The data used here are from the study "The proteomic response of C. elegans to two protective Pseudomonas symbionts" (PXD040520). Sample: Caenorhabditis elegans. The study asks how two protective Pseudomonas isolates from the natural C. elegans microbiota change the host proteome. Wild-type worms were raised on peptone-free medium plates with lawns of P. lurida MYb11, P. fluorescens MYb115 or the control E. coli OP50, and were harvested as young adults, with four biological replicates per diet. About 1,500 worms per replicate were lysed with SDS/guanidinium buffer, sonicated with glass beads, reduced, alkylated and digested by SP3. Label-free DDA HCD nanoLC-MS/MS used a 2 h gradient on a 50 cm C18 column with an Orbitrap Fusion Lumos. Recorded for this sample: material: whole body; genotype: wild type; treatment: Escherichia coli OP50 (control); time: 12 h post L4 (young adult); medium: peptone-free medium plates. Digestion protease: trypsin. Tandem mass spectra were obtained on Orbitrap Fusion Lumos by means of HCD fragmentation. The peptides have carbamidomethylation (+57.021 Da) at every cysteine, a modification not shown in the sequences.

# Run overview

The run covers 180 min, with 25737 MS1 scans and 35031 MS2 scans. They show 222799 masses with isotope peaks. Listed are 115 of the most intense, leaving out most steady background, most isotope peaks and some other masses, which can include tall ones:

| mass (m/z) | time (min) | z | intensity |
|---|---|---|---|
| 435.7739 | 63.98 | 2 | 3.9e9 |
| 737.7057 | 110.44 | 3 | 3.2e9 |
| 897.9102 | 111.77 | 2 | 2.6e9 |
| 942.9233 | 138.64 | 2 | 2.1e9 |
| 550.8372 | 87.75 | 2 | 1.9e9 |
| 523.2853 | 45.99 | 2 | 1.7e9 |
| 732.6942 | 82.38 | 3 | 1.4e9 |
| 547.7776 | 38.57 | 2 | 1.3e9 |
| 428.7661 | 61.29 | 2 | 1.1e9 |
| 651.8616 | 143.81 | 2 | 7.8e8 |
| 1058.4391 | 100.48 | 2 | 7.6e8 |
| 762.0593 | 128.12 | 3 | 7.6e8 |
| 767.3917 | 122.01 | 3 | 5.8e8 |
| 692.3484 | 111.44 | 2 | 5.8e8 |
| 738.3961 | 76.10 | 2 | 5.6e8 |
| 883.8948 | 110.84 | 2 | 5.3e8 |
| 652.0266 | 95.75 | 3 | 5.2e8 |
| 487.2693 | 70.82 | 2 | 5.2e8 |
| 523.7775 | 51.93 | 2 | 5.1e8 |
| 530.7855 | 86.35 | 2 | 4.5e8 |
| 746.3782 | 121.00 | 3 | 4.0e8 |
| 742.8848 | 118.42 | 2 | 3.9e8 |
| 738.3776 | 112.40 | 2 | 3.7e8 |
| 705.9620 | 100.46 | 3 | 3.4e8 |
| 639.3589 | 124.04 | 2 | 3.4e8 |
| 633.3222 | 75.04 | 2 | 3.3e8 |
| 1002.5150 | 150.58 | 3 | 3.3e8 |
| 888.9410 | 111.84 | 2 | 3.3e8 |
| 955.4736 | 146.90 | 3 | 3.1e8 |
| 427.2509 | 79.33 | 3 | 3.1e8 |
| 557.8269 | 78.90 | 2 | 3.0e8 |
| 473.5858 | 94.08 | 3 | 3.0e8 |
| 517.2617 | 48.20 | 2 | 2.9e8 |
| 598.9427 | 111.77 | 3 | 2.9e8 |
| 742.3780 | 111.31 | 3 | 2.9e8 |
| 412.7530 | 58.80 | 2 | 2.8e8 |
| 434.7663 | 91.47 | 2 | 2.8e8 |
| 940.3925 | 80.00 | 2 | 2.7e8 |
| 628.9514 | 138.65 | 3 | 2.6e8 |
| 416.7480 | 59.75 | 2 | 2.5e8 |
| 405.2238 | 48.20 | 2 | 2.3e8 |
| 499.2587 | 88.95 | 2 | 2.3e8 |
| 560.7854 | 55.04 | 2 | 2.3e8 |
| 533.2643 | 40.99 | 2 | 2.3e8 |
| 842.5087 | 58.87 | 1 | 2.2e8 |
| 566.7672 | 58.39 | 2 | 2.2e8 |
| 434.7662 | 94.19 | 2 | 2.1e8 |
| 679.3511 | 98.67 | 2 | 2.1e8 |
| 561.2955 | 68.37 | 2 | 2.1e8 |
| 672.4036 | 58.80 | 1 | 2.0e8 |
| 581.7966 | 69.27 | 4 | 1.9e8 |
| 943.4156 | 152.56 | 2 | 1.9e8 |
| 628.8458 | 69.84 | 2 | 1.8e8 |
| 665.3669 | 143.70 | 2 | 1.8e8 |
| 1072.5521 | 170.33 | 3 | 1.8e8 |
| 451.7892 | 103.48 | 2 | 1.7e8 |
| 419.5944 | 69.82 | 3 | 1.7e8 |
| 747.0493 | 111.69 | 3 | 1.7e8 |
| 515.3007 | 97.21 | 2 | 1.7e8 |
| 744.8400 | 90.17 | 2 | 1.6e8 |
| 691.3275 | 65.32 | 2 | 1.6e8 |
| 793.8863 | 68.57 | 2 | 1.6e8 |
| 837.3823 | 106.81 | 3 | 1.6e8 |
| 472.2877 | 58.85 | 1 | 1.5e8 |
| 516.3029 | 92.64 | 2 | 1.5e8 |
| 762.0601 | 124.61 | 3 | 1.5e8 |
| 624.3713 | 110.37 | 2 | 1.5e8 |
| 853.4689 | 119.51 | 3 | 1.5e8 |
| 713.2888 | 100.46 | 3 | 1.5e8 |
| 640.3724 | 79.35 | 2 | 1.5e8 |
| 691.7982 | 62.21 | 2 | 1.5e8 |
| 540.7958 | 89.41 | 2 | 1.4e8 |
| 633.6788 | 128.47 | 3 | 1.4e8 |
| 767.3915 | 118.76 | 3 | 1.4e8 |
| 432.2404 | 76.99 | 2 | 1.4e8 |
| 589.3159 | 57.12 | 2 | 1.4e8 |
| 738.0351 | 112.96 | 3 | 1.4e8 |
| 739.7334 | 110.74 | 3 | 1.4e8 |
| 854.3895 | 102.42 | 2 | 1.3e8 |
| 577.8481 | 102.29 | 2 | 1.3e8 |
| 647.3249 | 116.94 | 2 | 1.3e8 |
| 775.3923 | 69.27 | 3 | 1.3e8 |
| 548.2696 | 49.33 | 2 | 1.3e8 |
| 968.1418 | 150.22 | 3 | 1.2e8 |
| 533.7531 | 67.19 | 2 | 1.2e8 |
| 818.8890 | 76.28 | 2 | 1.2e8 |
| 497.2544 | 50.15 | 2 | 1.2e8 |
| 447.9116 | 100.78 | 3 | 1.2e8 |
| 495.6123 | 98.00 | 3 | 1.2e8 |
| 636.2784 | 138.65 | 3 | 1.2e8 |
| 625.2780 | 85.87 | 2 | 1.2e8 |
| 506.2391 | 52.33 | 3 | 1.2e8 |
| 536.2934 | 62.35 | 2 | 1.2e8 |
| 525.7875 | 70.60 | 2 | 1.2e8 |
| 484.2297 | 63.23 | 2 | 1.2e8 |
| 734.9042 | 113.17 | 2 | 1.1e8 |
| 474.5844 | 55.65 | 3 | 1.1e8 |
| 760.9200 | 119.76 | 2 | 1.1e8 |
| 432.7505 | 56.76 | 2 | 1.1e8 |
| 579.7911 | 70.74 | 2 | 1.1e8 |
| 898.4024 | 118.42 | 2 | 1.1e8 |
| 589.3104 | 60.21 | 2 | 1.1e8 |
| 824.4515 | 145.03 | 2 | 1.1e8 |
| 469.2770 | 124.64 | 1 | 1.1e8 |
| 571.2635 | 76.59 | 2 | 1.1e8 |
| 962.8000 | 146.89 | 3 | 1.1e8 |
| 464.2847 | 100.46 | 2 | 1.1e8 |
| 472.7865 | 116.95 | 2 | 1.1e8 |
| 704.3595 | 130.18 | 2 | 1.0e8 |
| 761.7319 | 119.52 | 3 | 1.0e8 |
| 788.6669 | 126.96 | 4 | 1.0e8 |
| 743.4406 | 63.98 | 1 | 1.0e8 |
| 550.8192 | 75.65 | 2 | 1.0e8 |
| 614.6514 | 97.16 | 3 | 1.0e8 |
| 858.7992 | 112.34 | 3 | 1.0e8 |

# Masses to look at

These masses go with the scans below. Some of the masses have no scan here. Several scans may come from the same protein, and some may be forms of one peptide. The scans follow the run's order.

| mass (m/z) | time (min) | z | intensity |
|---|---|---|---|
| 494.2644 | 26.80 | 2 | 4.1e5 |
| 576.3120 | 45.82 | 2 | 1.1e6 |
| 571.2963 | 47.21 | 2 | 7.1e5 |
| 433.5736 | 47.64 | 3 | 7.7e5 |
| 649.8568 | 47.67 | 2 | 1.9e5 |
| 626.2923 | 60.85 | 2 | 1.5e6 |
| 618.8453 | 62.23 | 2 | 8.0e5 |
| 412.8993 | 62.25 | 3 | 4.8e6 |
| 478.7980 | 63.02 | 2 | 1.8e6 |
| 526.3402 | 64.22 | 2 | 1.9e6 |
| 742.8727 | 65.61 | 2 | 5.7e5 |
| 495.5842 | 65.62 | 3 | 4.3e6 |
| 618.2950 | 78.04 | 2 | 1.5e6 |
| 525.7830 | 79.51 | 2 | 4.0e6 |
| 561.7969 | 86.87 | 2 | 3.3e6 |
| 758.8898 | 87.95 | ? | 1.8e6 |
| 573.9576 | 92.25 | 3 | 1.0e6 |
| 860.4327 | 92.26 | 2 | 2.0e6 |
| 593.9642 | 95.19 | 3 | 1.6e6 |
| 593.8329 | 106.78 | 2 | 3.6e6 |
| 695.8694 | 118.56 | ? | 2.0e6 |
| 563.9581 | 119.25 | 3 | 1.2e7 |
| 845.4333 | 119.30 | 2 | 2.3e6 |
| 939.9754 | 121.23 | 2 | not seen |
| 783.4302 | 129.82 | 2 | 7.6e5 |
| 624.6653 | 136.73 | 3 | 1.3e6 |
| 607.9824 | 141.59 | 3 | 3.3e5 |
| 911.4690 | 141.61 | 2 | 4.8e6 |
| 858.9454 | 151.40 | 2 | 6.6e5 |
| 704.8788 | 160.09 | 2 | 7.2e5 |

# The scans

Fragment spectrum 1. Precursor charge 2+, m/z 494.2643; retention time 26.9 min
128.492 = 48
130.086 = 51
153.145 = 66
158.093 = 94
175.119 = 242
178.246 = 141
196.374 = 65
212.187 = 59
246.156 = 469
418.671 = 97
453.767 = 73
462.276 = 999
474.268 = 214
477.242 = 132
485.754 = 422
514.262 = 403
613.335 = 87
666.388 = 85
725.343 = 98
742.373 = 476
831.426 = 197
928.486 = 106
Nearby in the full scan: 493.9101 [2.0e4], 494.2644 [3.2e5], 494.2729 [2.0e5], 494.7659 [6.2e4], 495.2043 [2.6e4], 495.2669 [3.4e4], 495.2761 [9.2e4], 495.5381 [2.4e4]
Assigned peaks:
* 175.12 = y_1
* 246.16 = y_2
* 474.27 = y_4
* 831.43 = y_7
* 514.26 = b_4
* 613.34 = b_5
* 742.37 = b_6
* 158.09 = y_1-NH3
* 725.34 = b_6-NH3
* 485.75 = parent-NH3++
First choice: RIEDVEAR
Confidence: 0.99

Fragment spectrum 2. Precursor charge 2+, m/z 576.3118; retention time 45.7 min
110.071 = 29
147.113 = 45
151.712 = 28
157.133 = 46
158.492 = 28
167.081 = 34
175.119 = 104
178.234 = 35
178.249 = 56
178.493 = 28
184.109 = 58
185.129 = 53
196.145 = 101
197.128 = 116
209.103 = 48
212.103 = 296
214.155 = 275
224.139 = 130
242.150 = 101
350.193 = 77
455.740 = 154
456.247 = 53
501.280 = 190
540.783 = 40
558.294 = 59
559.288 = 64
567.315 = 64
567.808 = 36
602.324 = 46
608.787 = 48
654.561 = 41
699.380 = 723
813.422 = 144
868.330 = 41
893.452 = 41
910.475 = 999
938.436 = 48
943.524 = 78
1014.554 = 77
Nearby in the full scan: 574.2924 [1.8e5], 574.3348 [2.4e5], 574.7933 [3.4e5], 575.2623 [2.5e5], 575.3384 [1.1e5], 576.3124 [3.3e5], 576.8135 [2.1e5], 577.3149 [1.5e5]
Assigned peaks:
* 175.12 = y_1
* 501.28 = y_4
* 602.32 = y_5
* 699.38 = y_6
* 350.19 = y_6++
* 813.42 = y_7
* 910.48 = y_8
* 455.74 = y_8++
* 242.15 = b_2
* 893.45 = y_8-NH3
* 224.14 = b_2-H2O
* 214.16 = a_2
* 184.11 = internal PN-CO
* 212.10 = internal PN
First choice: QLPNPTPTQR
Confidence: 0.99

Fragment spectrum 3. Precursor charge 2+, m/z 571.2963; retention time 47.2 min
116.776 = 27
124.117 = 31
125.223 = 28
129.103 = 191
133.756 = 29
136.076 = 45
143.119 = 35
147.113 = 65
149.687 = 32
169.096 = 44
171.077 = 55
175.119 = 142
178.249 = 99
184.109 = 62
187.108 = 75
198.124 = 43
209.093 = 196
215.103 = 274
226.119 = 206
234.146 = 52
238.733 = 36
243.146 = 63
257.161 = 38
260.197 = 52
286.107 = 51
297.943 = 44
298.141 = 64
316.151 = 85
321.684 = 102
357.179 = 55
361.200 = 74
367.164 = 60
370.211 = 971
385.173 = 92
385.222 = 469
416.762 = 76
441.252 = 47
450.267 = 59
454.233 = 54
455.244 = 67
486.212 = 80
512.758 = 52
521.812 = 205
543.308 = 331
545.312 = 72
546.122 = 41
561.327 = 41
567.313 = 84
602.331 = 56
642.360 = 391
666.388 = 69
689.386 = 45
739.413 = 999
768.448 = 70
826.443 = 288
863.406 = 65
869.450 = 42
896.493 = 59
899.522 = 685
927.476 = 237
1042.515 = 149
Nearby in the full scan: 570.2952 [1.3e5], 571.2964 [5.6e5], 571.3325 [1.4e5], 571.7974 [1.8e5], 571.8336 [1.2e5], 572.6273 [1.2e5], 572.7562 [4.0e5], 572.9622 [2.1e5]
Assigned peaks:
* 175.12 = y_1
* 545.31 = y_5
* 642.36 = y_6
* 321.68 = y_6++
* 739.41 = y_7
* 370.21 = y_7++
* 826.44 = y_8
* 1042.52 = y_10
* 215.10 = b_2
* 316.15 = b_3
* 385.22 = y_3-H2O
* 361.20 = y_7-H2O++
* 455.24 = y_9-H2O++
* 512.76 = y_10-H2O++
* 298.14 = b_3-H2O
* 385.17 = b_4-H2O
* 187.11 = a_2
* 169.10 = internal PA
First choice: VDTSPPAAVER
Confidence: 0.99

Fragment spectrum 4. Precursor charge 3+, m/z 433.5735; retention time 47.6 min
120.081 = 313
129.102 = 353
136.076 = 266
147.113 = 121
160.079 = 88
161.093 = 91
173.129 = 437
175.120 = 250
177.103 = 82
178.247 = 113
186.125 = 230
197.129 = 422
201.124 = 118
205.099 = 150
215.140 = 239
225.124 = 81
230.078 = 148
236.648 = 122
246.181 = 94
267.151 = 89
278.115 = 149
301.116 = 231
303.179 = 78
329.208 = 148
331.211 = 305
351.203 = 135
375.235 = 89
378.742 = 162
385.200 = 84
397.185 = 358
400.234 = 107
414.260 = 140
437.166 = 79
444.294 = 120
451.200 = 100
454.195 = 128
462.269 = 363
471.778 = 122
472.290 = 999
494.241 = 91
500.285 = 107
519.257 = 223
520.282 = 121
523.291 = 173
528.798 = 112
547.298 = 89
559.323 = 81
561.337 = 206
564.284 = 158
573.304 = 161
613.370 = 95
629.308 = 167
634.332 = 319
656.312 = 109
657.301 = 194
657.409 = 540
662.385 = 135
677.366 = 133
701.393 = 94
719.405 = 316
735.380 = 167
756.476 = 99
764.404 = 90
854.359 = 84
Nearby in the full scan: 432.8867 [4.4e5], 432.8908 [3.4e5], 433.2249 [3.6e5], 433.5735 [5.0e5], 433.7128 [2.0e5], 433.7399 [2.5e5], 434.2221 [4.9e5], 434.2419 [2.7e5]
Assigned peaks:
* 175.12 = y_1
* 375.24 = y_3
* 472.29 = y_4
* 236.65 = y_4++
* 657.41 = y_6
* 329.21 = y_6++
* 756.48 = y_7
* 378.74 = y_7++
* 414.26 = y_8++
* 471.78 = y_9++
* 528.80 = y_10++
* 520.28 = y_10-NH3++
* 225.12 = b_2-H2O
* 454.20 = b_4-H2O
* 215.14 = a_2
* 301.12 = internal NDA
First choice: ELNDAVGKPISR
Confidence: 0.99

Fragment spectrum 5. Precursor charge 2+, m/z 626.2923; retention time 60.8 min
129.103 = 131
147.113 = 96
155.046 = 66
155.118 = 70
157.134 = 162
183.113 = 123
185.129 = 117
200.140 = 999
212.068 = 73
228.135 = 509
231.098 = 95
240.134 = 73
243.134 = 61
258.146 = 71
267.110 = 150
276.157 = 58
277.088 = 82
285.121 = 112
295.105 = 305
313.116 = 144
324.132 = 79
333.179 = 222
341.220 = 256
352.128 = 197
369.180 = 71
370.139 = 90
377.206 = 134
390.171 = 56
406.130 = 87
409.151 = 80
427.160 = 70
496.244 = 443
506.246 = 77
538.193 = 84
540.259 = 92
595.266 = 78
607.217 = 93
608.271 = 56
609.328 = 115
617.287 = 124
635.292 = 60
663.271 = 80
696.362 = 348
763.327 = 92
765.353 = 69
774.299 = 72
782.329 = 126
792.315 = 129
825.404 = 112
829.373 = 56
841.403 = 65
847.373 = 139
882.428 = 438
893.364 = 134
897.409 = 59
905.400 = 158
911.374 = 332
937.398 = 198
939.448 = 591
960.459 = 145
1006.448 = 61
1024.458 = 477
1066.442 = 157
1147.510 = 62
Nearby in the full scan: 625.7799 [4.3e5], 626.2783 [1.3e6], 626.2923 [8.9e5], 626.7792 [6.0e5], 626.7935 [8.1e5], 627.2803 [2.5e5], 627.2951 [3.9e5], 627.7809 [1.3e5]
Assigned peaks:
* 377.21 = y_3
* 506.25 = y_4
* 635.29 = y_5
* 782.33 = y_6
* 911.37 = y_7
* 1024.46 = y_8
* 228.14 = b_2
* 341.22 = b_3
* 231.10 = y_2-H2O
* 847.37 = y_7-CH4SO
* 893.36 = y_7-H2O
* 960.46 = y_8-CH4SO
* 1006.45 = y_8-H2O
* 200.14 = a_2
* 617.29 = parent-H2O++
* 390.17 = internal IEM[Oxidation]
* 406.13 = internal EM[Oxidation]E
First choice: NLIEM[Oxidation]EEKET
Confidence: 0.99

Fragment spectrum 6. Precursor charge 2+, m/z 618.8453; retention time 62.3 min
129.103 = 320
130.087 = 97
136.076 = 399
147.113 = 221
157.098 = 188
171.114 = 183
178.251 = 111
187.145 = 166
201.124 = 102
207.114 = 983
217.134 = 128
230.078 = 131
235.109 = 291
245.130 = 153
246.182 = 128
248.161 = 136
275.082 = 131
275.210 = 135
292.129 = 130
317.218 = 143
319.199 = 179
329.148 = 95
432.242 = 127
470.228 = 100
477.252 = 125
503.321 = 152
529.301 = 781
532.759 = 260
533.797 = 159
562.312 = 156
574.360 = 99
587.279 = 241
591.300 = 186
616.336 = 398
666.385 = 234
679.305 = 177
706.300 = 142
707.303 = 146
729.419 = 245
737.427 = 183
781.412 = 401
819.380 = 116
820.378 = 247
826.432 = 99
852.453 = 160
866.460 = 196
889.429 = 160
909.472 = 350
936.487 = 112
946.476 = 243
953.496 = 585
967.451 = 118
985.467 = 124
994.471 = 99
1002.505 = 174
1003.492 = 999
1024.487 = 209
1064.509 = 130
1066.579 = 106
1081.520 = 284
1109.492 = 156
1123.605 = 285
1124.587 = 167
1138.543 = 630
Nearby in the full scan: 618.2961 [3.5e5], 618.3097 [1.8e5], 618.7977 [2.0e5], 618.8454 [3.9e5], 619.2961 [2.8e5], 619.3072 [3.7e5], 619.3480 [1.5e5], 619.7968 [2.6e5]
Assigned peaks:
* 147.11 = y_1
* 275.21 = y_2
* 574.36 = y_5
* 737.43 = y_6
* 866.46 = y_7
* 953.50 = y_8
* 477.25 = y_8++
* 1066.58 = y_9
* 533.80 = y_9++
* 1123.61 = y_10
* 562.31 = y_10++
* 171.11 = b_2
* 129.10 = y_1-H2O
* 130.09 = y_1-NH3
* 936.49 = y_8-NH3
* 136.08 = immonium Y
First choice: LGLSEYEAVKK
Confidence: 0.99

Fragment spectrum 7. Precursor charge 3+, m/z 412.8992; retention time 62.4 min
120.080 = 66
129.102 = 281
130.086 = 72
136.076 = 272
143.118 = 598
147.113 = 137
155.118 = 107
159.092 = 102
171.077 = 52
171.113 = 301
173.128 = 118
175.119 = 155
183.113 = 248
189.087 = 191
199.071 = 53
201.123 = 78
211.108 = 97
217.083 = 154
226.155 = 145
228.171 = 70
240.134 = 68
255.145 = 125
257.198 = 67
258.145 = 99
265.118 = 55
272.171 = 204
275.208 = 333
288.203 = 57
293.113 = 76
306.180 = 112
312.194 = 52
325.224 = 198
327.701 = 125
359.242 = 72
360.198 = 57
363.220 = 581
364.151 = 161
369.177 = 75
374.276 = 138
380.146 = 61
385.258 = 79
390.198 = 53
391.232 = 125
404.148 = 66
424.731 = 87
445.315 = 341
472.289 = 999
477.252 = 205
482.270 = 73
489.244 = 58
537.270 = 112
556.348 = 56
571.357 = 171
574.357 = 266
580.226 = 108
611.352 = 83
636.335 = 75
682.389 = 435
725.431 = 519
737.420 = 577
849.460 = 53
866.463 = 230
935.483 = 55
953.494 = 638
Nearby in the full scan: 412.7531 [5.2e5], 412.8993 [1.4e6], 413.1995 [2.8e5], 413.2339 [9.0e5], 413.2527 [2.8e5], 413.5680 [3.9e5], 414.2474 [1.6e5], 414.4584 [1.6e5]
The same neutral mass as scan 6, in a different charge state and at about the same time. Recurring here: that scan's b_2, y_1, y_2, y_5, y_6, y_7, y_8 and y_8++.
Assigned peaks:
* 147.11 = y_1
* 275.21 = y_2
* 374.28 = y_3
* 445.32 = y_4
* 574.36 = y_5
* 737.42 = y_6
* 866.46 = y_7
* 953.49 = y_8
* 477.25 = y_8++
* 171.11 = b_2
* 129.10 = y_1-H2O
* 130.09 = y_1-NH3
* 257.20 = y_2-H2O
* 556.35 = y_5-H2O
* 424.73 = y_7-H2O++
* 935.48 = y_8-H2O
* 143.12 = a_2
* 240.13 = internal GLS-H2O
* 258.15 = internal GLS
* 364.15 = internal YEA
* 380.15 = internal SEY
* 136.08 = immonium Y
First choice: LGLSEYEAVKK
Confidence: 0.99

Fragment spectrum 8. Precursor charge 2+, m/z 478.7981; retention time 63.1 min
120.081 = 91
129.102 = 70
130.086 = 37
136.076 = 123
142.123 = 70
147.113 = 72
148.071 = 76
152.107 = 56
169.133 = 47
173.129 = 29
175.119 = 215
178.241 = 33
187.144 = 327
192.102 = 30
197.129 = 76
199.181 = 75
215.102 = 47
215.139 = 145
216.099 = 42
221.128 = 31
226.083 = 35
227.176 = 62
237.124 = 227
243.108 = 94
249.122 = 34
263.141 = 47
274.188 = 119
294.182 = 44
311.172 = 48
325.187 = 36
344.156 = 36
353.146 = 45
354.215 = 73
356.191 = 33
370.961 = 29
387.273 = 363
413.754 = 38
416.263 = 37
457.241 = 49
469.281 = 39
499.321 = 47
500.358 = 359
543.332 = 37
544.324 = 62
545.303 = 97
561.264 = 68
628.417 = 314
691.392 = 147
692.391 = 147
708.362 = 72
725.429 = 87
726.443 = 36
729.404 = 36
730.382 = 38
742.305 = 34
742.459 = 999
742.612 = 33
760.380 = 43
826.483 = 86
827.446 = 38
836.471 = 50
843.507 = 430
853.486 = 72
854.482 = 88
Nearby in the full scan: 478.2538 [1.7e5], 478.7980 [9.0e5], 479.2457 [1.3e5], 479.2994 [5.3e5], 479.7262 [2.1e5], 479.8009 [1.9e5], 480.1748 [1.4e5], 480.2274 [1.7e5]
Assigned peaks:
* 175.12 = y_1
* 274.19 = y_2
* 387.27 = y_3
* 500.36 = y_4
* 628.42 = y_5
* 742.46 = y_6
* 843.51 = y_7
* 215.14 = b_2
* 457.24 = b_4
* 725.43 = y_6-NH3
* 826.48 = y_7-NH3
* 197.13 = b_2-H2O
* 311.17 = b_3-H2O
* 187.14 = a_2
* 199.18 = internal IL-CO
* 216.10 = internal TN
* 227.18 = internal IL
* 243.11 = internal NQ
* 344.16 = internal TNQ
* 356.19 = internal NQI
* 469.28 = internal NQIL
First choice: LTNQILVR
Confidence: 0.99

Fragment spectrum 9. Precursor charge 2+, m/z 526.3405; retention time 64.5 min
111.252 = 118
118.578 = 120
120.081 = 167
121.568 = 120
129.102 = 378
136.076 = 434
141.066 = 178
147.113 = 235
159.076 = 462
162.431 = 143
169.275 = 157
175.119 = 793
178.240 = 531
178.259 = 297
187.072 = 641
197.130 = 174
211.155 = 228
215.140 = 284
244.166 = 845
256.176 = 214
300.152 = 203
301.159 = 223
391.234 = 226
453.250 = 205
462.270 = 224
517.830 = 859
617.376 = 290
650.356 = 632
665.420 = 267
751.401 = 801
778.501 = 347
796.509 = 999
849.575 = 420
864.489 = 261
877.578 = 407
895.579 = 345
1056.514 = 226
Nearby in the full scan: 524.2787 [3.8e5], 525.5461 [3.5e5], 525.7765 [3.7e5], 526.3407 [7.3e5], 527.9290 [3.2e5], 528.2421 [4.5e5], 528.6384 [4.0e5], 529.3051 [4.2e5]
Assigned peaks:
* 175.12 = y_1
* 796.51 = y_8
* 895.58 = y_9
* 256.18 = b_2
* 665.42 = b_7
* 778.50 = b_8
* 877.58 = b_9
* 849.58 = a_9
* 517.83 = parent-NH3++
First choice: RVPLGAALVR
Confidence: 0.99

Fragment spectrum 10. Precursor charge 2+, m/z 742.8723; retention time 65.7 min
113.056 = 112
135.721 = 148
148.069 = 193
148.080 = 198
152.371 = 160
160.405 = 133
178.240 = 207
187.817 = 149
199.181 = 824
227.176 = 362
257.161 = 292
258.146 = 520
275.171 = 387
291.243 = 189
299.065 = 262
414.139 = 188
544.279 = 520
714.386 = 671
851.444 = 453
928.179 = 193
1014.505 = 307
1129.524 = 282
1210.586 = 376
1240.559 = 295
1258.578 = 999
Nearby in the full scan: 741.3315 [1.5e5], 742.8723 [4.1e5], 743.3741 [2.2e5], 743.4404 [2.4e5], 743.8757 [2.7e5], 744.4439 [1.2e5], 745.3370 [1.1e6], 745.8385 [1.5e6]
Assigned peaks:
* 275.17 = y_2
* 544.28 = y_5
* 714.39 = y_7
* 851.44 = y_8
* 1014.51 = y_9
* 1129.52 = y_10
* 1258.58 = y_11
* 227.18 = b_2
* 1210.59 = b_11
* 257.16 = y_2-H2O
* 258.15 = y_2-NH3
* 1240.56 = y_11-H2O
* 199.18 = a_2
First choice: IIEDYHGLGPDQK
Confidence: 0.99

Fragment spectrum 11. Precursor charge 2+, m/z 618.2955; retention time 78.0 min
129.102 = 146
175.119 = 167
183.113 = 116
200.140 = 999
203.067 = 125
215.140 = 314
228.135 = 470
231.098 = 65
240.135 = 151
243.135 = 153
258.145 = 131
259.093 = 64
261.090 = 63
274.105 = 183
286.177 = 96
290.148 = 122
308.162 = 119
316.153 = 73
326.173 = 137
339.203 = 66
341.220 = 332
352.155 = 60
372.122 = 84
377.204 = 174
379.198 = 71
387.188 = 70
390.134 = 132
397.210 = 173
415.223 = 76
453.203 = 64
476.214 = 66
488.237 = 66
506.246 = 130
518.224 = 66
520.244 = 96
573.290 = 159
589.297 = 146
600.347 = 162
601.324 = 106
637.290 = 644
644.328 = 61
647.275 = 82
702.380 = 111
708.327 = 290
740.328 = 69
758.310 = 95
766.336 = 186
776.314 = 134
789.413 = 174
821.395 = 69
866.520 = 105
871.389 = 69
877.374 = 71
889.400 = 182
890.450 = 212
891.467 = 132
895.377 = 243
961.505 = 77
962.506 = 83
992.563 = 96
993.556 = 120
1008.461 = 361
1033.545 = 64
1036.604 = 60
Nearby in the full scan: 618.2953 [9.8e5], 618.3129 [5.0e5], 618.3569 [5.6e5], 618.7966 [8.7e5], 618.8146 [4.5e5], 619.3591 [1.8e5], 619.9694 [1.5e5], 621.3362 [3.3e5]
Against scan 5, the neutral mass is about 15.99 Da lighter. Shared peaks include that scan's b_2, b_3, y_3 and y_4. Moved by the same mass: scan 5's y_6 to 766.34, y_7 to 895.38, y_8 to 1008.46.
Assigned peaks:
* 377.20 = y_3
* 506.25 = y_4
* 766.34 = y_6
* 895.38 = y_7
* 1008.46 = y_8
* 228.14 = b_2
* 341.22 = b_3
* 231.10 = y_2-H2O
* 488.24 = y_4-H2O
* 877.37 = y_7-H2O
* 200.14 = a_2
* 372.12 = internal EME-H2O
* 387.19 = internal EEK
* 390.13 = internal EME
First choice: NLIEMEEKET
Confidence: 0.99

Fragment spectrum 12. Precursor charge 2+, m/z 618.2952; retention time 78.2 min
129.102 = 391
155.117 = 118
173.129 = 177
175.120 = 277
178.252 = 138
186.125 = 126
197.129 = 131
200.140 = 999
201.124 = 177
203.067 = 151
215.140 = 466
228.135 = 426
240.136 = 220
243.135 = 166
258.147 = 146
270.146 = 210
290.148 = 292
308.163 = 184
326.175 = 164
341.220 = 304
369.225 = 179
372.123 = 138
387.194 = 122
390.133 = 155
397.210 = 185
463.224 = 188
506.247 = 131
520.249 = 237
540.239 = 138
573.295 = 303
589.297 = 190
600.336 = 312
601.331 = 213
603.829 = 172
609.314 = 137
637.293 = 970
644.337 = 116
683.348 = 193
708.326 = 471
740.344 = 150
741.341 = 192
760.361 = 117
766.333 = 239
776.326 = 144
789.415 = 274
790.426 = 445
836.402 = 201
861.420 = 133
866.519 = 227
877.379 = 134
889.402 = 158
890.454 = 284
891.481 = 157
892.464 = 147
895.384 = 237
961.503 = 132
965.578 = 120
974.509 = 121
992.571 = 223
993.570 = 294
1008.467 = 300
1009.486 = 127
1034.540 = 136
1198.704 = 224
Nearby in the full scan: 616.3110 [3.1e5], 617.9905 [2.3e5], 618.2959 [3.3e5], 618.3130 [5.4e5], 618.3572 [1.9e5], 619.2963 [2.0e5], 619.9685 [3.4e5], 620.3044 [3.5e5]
The same precursor as scan 11 and at about the same time. Recurring here: that scan's b_2, b_3, y_4, y_6, y_7 and y_8.
Assigned peaks:
* 506.25 = y_4
* 766.33 = y_6
* 895.38 = y_7
* 1008.47 = y_8
* 228.14 = b_2
* 341.22 = b_3
* 200.14 = a_2
First choice: NLIEMEEKET
Confidence: 0.90

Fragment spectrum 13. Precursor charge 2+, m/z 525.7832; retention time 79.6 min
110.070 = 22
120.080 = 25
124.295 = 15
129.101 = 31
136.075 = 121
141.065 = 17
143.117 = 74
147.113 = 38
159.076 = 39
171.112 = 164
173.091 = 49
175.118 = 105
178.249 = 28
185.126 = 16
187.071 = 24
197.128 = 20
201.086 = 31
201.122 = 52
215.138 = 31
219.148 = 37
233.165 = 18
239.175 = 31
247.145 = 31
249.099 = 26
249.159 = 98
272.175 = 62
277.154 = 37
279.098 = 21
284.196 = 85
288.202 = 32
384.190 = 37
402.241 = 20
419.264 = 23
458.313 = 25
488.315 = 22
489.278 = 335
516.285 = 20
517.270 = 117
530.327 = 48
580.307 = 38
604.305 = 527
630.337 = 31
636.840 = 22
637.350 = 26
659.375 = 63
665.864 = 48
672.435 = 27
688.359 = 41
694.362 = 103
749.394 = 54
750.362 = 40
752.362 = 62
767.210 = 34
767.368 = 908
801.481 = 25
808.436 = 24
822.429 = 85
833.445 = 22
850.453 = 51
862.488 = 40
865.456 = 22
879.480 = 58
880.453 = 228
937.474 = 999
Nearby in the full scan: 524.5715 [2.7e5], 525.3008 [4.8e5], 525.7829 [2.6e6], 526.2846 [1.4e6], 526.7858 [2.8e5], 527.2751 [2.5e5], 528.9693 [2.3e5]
Assigned peaks:
* 175.12 = y_1
* 288.20 = y_2
* 402.24 = y_3
* 489.28 = y_4
* 604.31 = y_5
* 767.37 = y_6
* 384.19 = y_6++
* 880.45 = y_7
* 937.47 = y_8
* 171.11 = b_2
* 284.20 = b_3
* 143.12 = a_2
* 517.27 = parent-NH3++
* 249.16 = internal LY-CO
* 277.15 = internal LY
* 279.10 = internal YD
* 136.08 = immonium Y
First choice: IGLYDSNIR
Confidence: 0.99

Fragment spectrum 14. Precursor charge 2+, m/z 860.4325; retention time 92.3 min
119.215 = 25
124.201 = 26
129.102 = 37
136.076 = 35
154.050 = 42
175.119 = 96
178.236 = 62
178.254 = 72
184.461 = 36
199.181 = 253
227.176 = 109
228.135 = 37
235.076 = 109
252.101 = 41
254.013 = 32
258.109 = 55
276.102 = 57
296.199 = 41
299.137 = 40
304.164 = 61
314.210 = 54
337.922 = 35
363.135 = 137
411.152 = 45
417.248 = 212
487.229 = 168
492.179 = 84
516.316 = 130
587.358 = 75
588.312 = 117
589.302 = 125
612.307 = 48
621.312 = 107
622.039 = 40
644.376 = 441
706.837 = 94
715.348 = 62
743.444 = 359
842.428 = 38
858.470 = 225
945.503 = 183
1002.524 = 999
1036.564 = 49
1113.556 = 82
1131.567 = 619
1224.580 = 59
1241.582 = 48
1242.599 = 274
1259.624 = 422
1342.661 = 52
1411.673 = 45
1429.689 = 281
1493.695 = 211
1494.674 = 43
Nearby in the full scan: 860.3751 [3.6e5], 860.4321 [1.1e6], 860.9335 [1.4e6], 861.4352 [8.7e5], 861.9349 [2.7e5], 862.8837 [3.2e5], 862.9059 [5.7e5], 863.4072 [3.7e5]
Assigned peaks:
* 175.12 = y_1
* 304.16 = y_2
* 417.25 = y_3
* 516.32 = y_4
* 587.36 = y_5
* 644.38 = y_6
* 743.44 = y_7
* 858.47 = y_8
* 945.50 = y_9
* 1002.52 = y_10
* 1131.57 = y_11
* 1259.62 = y_12
* 1493.70 = y_14
* 227.18 = b_2
* 314.21 = b_3
* 589.30 = b_5
* 1113.56 = y_11-H2O
* 1242.60 = y_12-NH3
* 621.31 = y_12-H2O++
* 1342.66 = y_13-CH4SO
* 1429.69 = y_14-CH4SO
* 296.20 = b_3-H2O
* 199.18 = a_2
* 228.14 = internal VGA
* 235.08 = internal SM[Oxidation]
* 258.11 = internal QE
* 276.10 = internal M[Oxidation]Q
* 363.14 = internal SM[Oxidation]Q
* 492.18 = internal SM[Oxidation]QE
First choice: IISM[Oxidation]QEGSDVGAVLER
Confidence: 0.99

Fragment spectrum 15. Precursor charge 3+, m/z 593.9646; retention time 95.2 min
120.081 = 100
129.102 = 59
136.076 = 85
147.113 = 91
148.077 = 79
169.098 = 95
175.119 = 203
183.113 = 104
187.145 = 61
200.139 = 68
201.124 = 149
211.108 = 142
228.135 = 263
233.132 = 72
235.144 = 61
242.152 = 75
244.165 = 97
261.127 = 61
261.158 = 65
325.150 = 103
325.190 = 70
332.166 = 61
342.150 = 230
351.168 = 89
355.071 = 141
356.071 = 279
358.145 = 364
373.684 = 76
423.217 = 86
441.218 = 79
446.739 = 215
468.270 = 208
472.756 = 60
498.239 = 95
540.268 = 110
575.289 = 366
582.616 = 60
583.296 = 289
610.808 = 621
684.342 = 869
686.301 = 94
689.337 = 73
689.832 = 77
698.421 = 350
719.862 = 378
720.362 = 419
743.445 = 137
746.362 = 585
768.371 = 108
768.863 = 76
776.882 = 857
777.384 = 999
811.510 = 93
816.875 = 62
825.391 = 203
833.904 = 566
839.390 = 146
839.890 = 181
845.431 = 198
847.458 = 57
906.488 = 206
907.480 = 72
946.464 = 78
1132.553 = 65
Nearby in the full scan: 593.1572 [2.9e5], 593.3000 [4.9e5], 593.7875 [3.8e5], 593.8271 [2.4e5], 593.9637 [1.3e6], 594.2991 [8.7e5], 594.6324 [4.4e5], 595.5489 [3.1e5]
Assigned peaks:
* 175.12 = y_1
* 446.74 = y_7++
* 575.29 = y_10++
* 610.81 = y_11++
* 684.34 = y_12++
* 719.86 = y_13++
* 776.88 = y_14++
* 833.90 = y_15++
* 228.14 = b_2
* 689.34 = b_13++
* 1132.55 = y_10-NH3
* 768.37 = y_14-NH3++
* 825.39 = y_15-NH3++
* 211.11 = b_2-NH3
* 325.15 = b_3-NH3
* 200.14 = a_2
* 120.08 = immonium F
* 720.36 = y_13++ isotope
* 777.38 = y_14++ isotope
First choice: LNNAFAAADREFGVER
Confidence: 0.99

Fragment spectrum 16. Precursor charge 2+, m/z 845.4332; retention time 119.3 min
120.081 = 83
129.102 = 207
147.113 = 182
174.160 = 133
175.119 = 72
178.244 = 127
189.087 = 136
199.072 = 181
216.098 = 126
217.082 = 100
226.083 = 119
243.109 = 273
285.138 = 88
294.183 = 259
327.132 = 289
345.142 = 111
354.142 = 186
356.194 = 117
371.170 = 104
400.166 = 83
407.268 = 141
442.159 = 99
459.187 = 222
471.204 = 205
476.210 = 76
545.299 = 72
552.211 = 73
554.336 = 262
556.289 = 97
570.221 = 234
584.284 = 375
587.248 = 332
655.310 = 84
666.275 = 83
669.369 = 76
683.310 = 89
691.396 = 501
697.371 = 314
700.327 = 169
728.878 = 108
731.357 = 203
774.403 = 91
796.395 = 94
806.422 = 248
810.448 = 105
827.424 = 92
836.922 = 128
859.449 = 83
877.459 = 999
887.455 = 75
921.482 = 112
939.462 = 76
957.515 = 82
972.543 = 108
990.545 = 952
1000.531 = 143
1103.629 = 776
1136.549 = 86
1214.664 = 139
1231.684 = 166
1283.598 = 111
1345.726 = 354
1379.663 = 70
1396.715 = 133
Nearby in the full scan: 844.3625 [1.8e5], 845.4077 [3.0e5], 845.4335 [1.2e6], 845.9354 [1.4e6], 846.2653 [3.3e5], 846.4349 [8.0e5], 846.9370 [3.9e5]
Assigned peaks:
* 147.11 = y_1
* 294.18 = y_2
* 407.27 = y_3
* 554.34 = y_4
* 691.40 = y_5
* 806.42 = y_6
* 877.46 = y_7
* 990.55 = y_8
* 1103.63 = y_9
* 1231.68 = y_10
* 1345.73 = y_11
* 217.08 = b_2
* 345.14 = b_3
* 459.19 = b_4
* 587.25 = b_5
* 700.33 = b_6
* 1136.55 = b_10
* 1283.60 = b_11
* 129.10 = y_1-H2O
* 859.45 = y_7-H2O
* 972.54 = y_8-H2O
* 1214.66 = y_10-NH3
* 728.88 = y_12-NH3++
* 199.07 = b_2-H2O
* 327.13 = b_3-H2O
* 442.16 = b_4-NH3
* 570.22 = b_5-NH3
* 683.31 = b_6-NH3
* 796.40 = b_7-NH3
* 1379.66 = b_12-NH3
* 189.09 = a_2
* 836.92 = parent-NH3++
* 243.11 = internal QN
* 285.14 = internal HF
* 356.19 = internal NQL
* 371.17 = internal QNQ
* 400.17 = internal DHF
* 471.20 = internal ADHF
* 120.08 = immonium F
First choice: DTQNQLIADHFLFK
Confidence: 0.99

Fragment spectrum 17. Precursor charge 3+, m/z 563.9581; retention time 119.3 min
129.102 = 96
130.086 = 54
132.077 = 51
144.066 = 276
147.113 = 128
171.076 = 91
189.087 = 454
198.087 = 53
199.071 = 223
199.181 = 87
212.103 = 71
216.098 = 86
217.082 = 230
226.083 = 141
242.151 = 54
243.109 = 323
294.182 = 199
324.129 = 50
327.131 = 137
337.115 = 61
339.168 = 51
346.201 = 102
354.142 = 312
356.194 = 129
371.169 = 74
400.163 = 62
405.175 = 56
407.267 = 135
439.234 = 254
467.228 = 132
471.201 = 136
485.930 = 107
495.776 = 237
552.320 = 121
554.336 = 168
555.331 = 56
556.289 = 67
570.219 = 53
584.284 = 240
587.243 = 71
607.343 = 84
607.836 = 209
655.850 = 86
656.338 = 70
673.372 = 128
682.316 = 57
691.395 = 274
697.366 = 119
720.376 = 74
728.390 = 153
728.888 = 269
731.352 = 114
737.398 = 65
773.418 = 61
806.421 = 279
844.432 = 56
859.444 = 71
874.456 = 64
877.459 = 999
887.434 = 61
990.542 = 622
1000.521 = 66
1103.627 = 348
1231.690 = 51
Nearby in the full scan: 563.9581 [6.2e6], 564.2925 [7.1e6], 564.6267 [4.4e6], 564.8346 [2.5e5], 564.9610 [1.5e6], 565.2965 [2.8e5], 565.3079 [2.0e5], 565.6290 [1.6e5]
Same neutral mass as scan 16, in a different charge state and at about the same time. Recurring here: scan 16's y_3, y_4, y_5, y_6, y_7, y_8, y_9 and y_10.
Assigned peaks:
* 147.11 = y_1
* 294.18 = y_2
* 407.27 = y_3
* 554.34 = y_4
* 691.40 = y_5
* 346.20 = y_5++
* 806.42 = y_6
* 877.46 = y_7
* 439.23 = y_7++
* 990.54 = y_8
* 495.78 = y_8++
* 1103.63 = y_9
* 552.32 = y_9++
* 1231.69 = y_10
* 673.37 = y_11++
* 737.40 = y_12++
* 217.08 = b_2
* 587.24 = b_5
* 129.10 = y_1-H2O
* 130.09 = y_1-NH3
* 859.44 = y_7-H2O
* 607.34 = y_10-H2O++
* 607.84 = y_10-NH3++
* 728.39 = y_12-H2O++
* 728.89 = y_12-NH3++
* 199.07 = b_2-H2O
* 327.13 = b_3-H2O
* 570.22 = b_5-NH3
* 682.32 = b_6-H2O
* 189.09 = a_2
* 242.15 = internal QL
* 243.11 = internal QN
* 324.13 = internal ADH
* 356.19 = internal NQL
* 371.17 = internal QNQ
* 400.16 = internal DHF
* 471.20 = internal ADHF
First choice: DTQNQLIADHFLFK
Confidence: 0.99

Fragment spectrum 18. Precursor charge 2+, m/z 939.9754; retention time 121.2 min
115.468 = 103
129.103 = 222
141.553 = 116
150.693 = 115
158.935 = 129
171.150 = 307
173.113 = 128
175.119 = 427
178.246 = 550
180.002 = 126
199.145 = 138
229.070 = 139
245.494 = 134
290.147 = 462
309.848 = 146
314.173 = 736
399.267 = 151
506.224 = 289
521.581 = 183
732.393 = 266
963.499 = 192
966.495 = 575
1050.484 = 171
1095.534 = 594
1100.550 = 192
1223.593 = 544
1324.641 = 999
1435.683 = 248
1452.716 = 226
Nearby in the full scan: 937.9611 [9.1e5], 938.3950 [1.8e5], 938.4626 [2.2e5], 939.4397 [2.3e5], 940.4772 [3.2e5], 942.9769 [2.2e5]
Assigned peaks:
* 175.12 = y_1
* 290.15 = y_2
* 506.22 = y_4
* 732.39 = y_6
* 966.50 = y_8
* 1095.53 = y_9
* 1223.59 = y_10
* 1324.64 = y_11
* 1452.72 = y_12
* 199.15 = b_2
* 314.17 = b_3
* 1435.68 = y_12-NH3
* 171.15 = a_2
First choice: VVDLQTQESFLITDDR
Confidence: 0.99

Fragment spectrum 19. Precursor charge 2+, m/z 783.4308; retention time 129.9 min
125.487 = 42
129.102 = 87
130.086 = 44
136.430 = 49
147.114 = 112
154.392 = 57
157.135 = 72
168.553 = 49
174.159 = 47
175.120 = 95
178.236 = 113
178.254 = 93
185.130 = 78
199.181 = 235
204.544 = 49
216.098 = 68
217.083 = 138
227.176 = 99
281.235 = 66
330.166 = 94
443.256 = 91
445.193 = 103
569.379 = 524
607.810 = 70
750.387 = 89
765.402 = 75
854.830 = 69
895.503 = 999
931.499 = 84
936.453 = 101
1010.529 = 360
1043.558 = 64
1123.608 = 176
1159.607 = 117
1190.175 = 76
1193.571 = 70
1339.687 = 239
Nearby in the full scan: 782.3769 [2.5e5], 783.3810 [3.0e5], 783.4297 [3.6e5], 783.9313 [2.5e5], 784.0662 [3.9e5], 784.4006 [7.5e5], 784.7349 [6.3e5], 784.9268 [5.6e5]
Assigned peaks:
* 175.12 = y_1
* 569.38 = y_5
* 895.50 = y_8
* 1010.53 = y_9
* 1123.61 = y_10
* 1339.69 = y_12
* 227.18 = b_2
* 443.26 = b_4
* 199.18 = a_2
* 157.14 = internal LA-CO
* 185.13 = internal LA
* 217.08 = internal SE
* 330.17 = internal LSE
* 445.19 = internal SELD
First choice: LLSELDPNDPLALR
Confidence: 0.90

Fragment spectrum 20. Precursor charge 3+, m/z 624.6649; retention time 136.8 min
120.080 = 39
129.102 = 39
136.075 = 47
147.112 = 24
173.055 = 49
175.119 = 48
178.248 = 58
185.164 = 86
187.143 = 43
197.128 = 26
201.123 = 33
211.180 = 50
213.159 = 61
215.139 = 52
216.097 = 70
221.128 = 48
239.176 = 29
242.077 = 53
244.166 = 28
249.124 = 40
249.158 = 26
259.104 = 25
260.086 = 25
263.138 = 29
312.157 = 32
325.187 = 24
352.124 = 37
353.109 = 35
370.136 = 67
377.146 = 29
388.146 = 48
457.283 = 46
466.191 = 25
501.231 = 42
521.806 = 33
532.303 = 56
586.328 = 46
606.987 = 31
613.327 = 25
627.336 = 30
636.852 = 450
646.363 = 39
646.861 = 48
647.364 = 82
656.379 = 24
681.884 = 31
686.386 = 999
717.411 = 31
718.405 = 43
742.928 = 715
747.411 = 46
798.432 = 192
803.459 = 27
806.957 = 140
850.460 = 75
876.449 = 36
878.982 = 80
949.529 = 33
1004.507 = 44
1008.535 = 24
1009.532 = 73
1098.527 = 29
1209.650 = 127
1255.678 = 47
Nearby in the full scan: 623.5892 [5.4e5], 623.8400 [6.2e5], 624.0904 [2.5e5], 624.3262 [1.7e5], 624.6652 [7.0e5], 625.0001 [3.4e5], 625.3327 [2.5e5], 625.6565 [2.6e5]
Assigned peaks:
* 175.12 = y_1
* 457.28 = y_7++
* 521.81 = y_8++
* 586.33 = y_9++
* 636.85 = y_10++
* 686.39 = y_11++
* 742.93 = y_12++
* 806.96 = y_13++
* 850.46 = y_14++
* 878.98 = y_15++
* 173.06 = b_2
* 260.09 = b_3
* 388.15 = b_4
* 501.23 = b_5
* 1255.68 = y_10-NH3
* 798.43 = y_13-NH3++
* 242.08 = b_3-H2O
* 370.14 = b_4-H2O
* 185.16 = internal IV-CO
* 201.12 = internal VT
* 213.16 = internal IV
* 216.10 = internal SQ
First choice: N[Deamidated]GSQIVTEELELLNRR
Confidence: 0.99

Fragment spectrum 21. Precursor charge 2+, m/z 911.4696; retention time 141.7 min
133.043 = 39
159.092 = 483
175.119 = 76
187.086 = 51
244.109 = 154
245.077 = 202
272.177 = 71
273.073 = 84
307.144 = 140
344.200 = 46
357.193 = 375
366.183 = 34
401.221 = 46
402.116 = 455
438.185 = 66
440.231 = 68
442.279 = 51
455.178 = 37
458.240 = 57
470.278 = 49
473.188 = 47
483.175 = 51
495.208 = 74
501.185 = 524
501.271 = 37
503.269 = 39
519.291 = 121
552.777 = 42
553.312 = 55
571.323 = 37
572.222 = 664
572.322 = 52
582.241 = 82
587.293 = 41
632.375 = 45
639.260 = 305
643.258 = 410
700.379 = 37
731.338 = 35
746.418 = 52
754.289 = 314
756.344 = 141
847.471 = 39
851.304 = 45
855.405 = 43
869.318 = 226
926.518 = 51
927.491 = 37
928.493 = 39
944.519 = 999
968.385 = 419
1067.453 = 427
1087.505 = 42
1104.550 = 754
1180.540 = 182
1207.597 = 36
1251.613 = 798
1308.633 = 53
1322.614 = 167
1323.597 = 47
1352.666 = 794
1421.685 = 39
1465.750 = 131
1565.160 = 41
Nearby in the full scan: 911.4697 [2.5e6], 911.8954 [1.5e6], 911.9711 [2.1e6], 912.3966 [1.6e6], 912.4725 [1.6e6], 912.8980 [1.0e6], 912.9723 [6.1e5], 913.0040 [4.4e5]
Assigned peaks:
* 175.12 = y_1
* 519.29 = y_5
* 632.38 = y_6
* 746.42 = y_7
* 847.47 = y_8
* 944.52 = y_9
* 1104.55 = y_10
* 552.78 = y_10++
* 1251.61 = y_11
* 1352.67 = y_12
* 1465.75 = y_13
* 357.19 = b_3
* 470.28 = b_4
* 571.32 = b_5
* 927.49 = y_9-NH3
* 553.31 = b_5-H2O
* 700.38 = b_6-H2O
* 442.28 = a_4
* 244.11 = internal GW
* 401.22 = internal WLT
* 458.24 = internal GWLT
* 133.04 = immonium C(cam)
* 159.09 = immonium W
* 928.49 = y_9-NH3 isotope
First choice: LGWLTFCPTNLGSTVR
Confidence: 0.99

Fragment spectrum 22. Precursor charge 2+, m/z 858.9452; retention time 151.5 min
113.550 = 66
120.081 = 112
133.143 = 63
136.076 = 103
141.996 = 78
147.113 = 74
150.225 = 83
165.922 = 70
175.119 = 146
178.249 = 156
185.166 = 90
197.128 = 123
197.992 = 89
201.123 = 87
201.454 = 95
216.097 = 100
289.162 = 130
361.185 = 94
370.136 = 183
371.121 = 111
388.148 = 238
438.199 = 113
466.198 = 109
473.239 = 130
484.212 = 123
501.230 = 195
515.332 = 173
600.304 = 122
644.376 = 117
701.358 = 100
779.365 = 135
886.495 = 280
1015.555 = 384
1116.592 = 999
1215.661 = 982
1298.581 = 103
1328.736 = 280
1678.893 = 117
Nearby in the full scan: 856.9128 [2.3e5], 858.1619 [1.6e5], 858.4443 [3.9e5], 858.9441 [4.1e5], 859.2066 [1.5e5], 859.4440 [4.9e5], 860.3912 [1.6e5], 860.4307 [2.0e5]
Assigned peaks:
* 175.12 = y_1
* 289.16 = y_2
* 515.33 = y_4
* 644.38 = y_5
* 886.50 = y_7
* 1015.56 = y_8
* 1116.59 = y_9
* 1215.66 = y_10
* 1328.74 = y_11
* 388.15 = b_4
* 501.23 = b_5
* 600.30 = b_6
* 701.36 = b_7
* 370.14 = b_4-H2O
* 371.12 = b_4-NH3
* 484.21 = b_5-NH3
* 473.24 = a_5
* 201.12 = internal VT
* 216.10 = internal SQ
First choice: N[Deamidated]GSQIVTEELELLNR picked at isotope +1
Confidence: 0.85

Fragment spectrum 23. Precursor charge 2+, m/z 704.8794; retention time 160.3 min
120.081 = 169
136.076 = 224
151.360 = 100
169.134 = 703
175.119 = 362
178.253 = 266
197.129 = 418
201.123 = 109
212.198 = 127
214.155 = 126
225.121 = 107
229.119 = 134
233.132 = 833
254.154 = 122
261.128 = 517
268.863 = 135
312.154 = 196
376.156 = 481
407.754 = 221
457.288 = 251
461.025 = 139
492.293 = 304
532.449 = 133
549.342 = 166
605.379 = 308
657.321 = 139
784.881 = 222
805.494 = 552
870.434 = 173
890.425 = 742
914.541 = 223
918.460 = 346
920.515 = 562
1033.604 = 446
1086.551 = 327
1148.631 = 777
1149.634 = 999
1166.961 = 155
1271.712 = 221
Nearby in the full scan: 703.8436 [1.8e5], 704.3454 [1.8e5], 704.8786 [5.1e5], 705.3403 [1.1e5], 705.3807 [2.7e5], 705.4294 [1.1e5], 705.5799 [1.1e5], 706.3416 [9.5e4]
Assigned peaks:
* 175.12 = y_1
* 492.29 = y_4
* 605.38 = y_5
* 805.49 = y_7
* 920.52 = y_8
* 1033.60 = y_9
* 1148.63 = y_10
* 261.13 = b_2
* 376.16 = b_3
* 197.13 = b_2-CH4SO
* 312.15 = b_3-CH4SO
* 233.13 = a_2
* 201.12 = internal SL
* 229.12 = internal LD
* 120.08 = immonium F
* 1149.63 = y_10 isotope
First choice: M[Oxidation]LDLDSLIAFVR
Confidence: 0.99

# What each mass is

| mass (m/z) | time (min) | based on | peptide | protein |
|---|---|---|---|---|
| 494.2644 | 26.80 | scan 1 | RIEDVEAR | VAB-10A protein (G5EEC3) |
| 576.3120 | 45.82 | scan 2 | QLPNPTPTQR | VAB-10A protein (G5EEC3) |
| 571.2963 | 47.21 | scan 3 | VDTSPPAAVER | VAB-10A protein (G5EEC3) |
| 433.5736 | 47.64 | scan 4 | ELNDAVGKPISR | VAB-10A protein (G5EEC3) |
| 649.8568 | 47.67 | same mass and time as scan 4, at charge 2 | ELNDAVGKPISR | VAB-10A protein (G5EEC3) |
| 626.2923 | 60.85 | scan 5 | NLIEM[Oxidation]EEKET | argk-1 |
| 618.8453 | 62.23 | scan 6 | LGLSEYEAVKK | argk-1 |
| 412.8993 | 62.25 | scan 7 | LGLSEYEAVKK | argk-1 |
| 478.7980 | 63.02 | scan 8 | LTNQILVR | VAB-10A protein (G5EEC3) |
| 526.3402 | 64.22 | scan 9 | RVPLGAALVR | VAB-10A protein (G5EEC3) |
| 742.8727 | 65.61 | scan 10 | IIEDYHGLGPDQK | argk-1 |
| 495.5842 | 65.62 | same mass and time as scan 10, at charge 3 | IIEDYHGLGPDQK | argk-1 |
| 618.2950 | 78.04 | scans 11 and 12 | NLIEMEEKET | argk-1 |
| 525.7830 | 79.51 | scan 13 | IGLYDSNIR | VAB-10A protein (G5EEC3) |
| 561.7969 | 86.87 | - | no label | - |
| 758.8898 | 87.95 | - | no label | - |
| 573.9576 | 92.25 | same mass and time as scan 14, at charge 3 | IISM[Oxidation]QEGSDVGAVLER | argk-1 |
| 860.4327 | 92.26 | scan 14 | IISM[Oxidation]QEGSDVGAVLER | argk-1 |
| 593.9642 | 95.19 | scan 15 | LNNAFAAADREFGVER | VAB-10A protein (G5EEC3) |
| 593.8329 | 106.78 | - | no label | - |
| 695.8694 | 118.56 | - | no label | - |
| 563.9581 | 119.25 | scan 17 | DTQNQLIADHFLFK | argk-1 |
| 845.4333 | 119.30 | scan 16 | DTQNQLIADHFLFK | argk-1 |
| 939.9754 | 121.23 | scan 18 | VVDLQTQESFLITDDR | VAB-10A protein (G5EEC3) |
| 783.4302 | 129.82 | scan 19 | LLSELDPNDPLALR | VAB-10A protein (G5EEC3) |
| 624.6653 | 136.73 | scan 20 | N[Deamidated]GSQIVTEELELLNRR | VAB-10A protein (G5EEC3) |
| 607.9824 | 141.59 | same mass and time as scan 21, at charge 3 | LGWLTFCPTNLGSTVR | argk-1 |
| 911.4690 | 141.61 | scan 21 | LGWLTFCPTNLGSTVR | argk-1 |
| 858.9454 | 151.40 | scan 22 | N[Deamidated]GSQIVTEELELLNR picked at isotope +1 | VAB-10A protein (G5EEC3) |
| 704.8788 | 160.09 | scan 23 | M[Oxidation]LDLDSLIAFVR | VAB-10A protein (G5EEC3) |

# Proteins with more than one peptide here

- Scans 1, 2, 3, 4, 8, 9, 13, 15, 18, 19, 20, 22 and 23: 13 peptides of VAB-10A protein (G5EEC3). These scans cover residues 242-257, 433-451, 506-513, 627-638, 945-958, 1006-1017, 1052-1061, 1322-1337, 1619-1627, 1776-1785 and 1951-1966 of its 3436 residues.
- Scans 5, 6, 7, 10, 11, 12, 14, 16, 17 and 21: 6 peptides of arginine kinase (argk-1, O45518). These scans cover residues 99-111, 192-205, 246-261, 281-296, 346-356 and 363-372 of its 372 residues.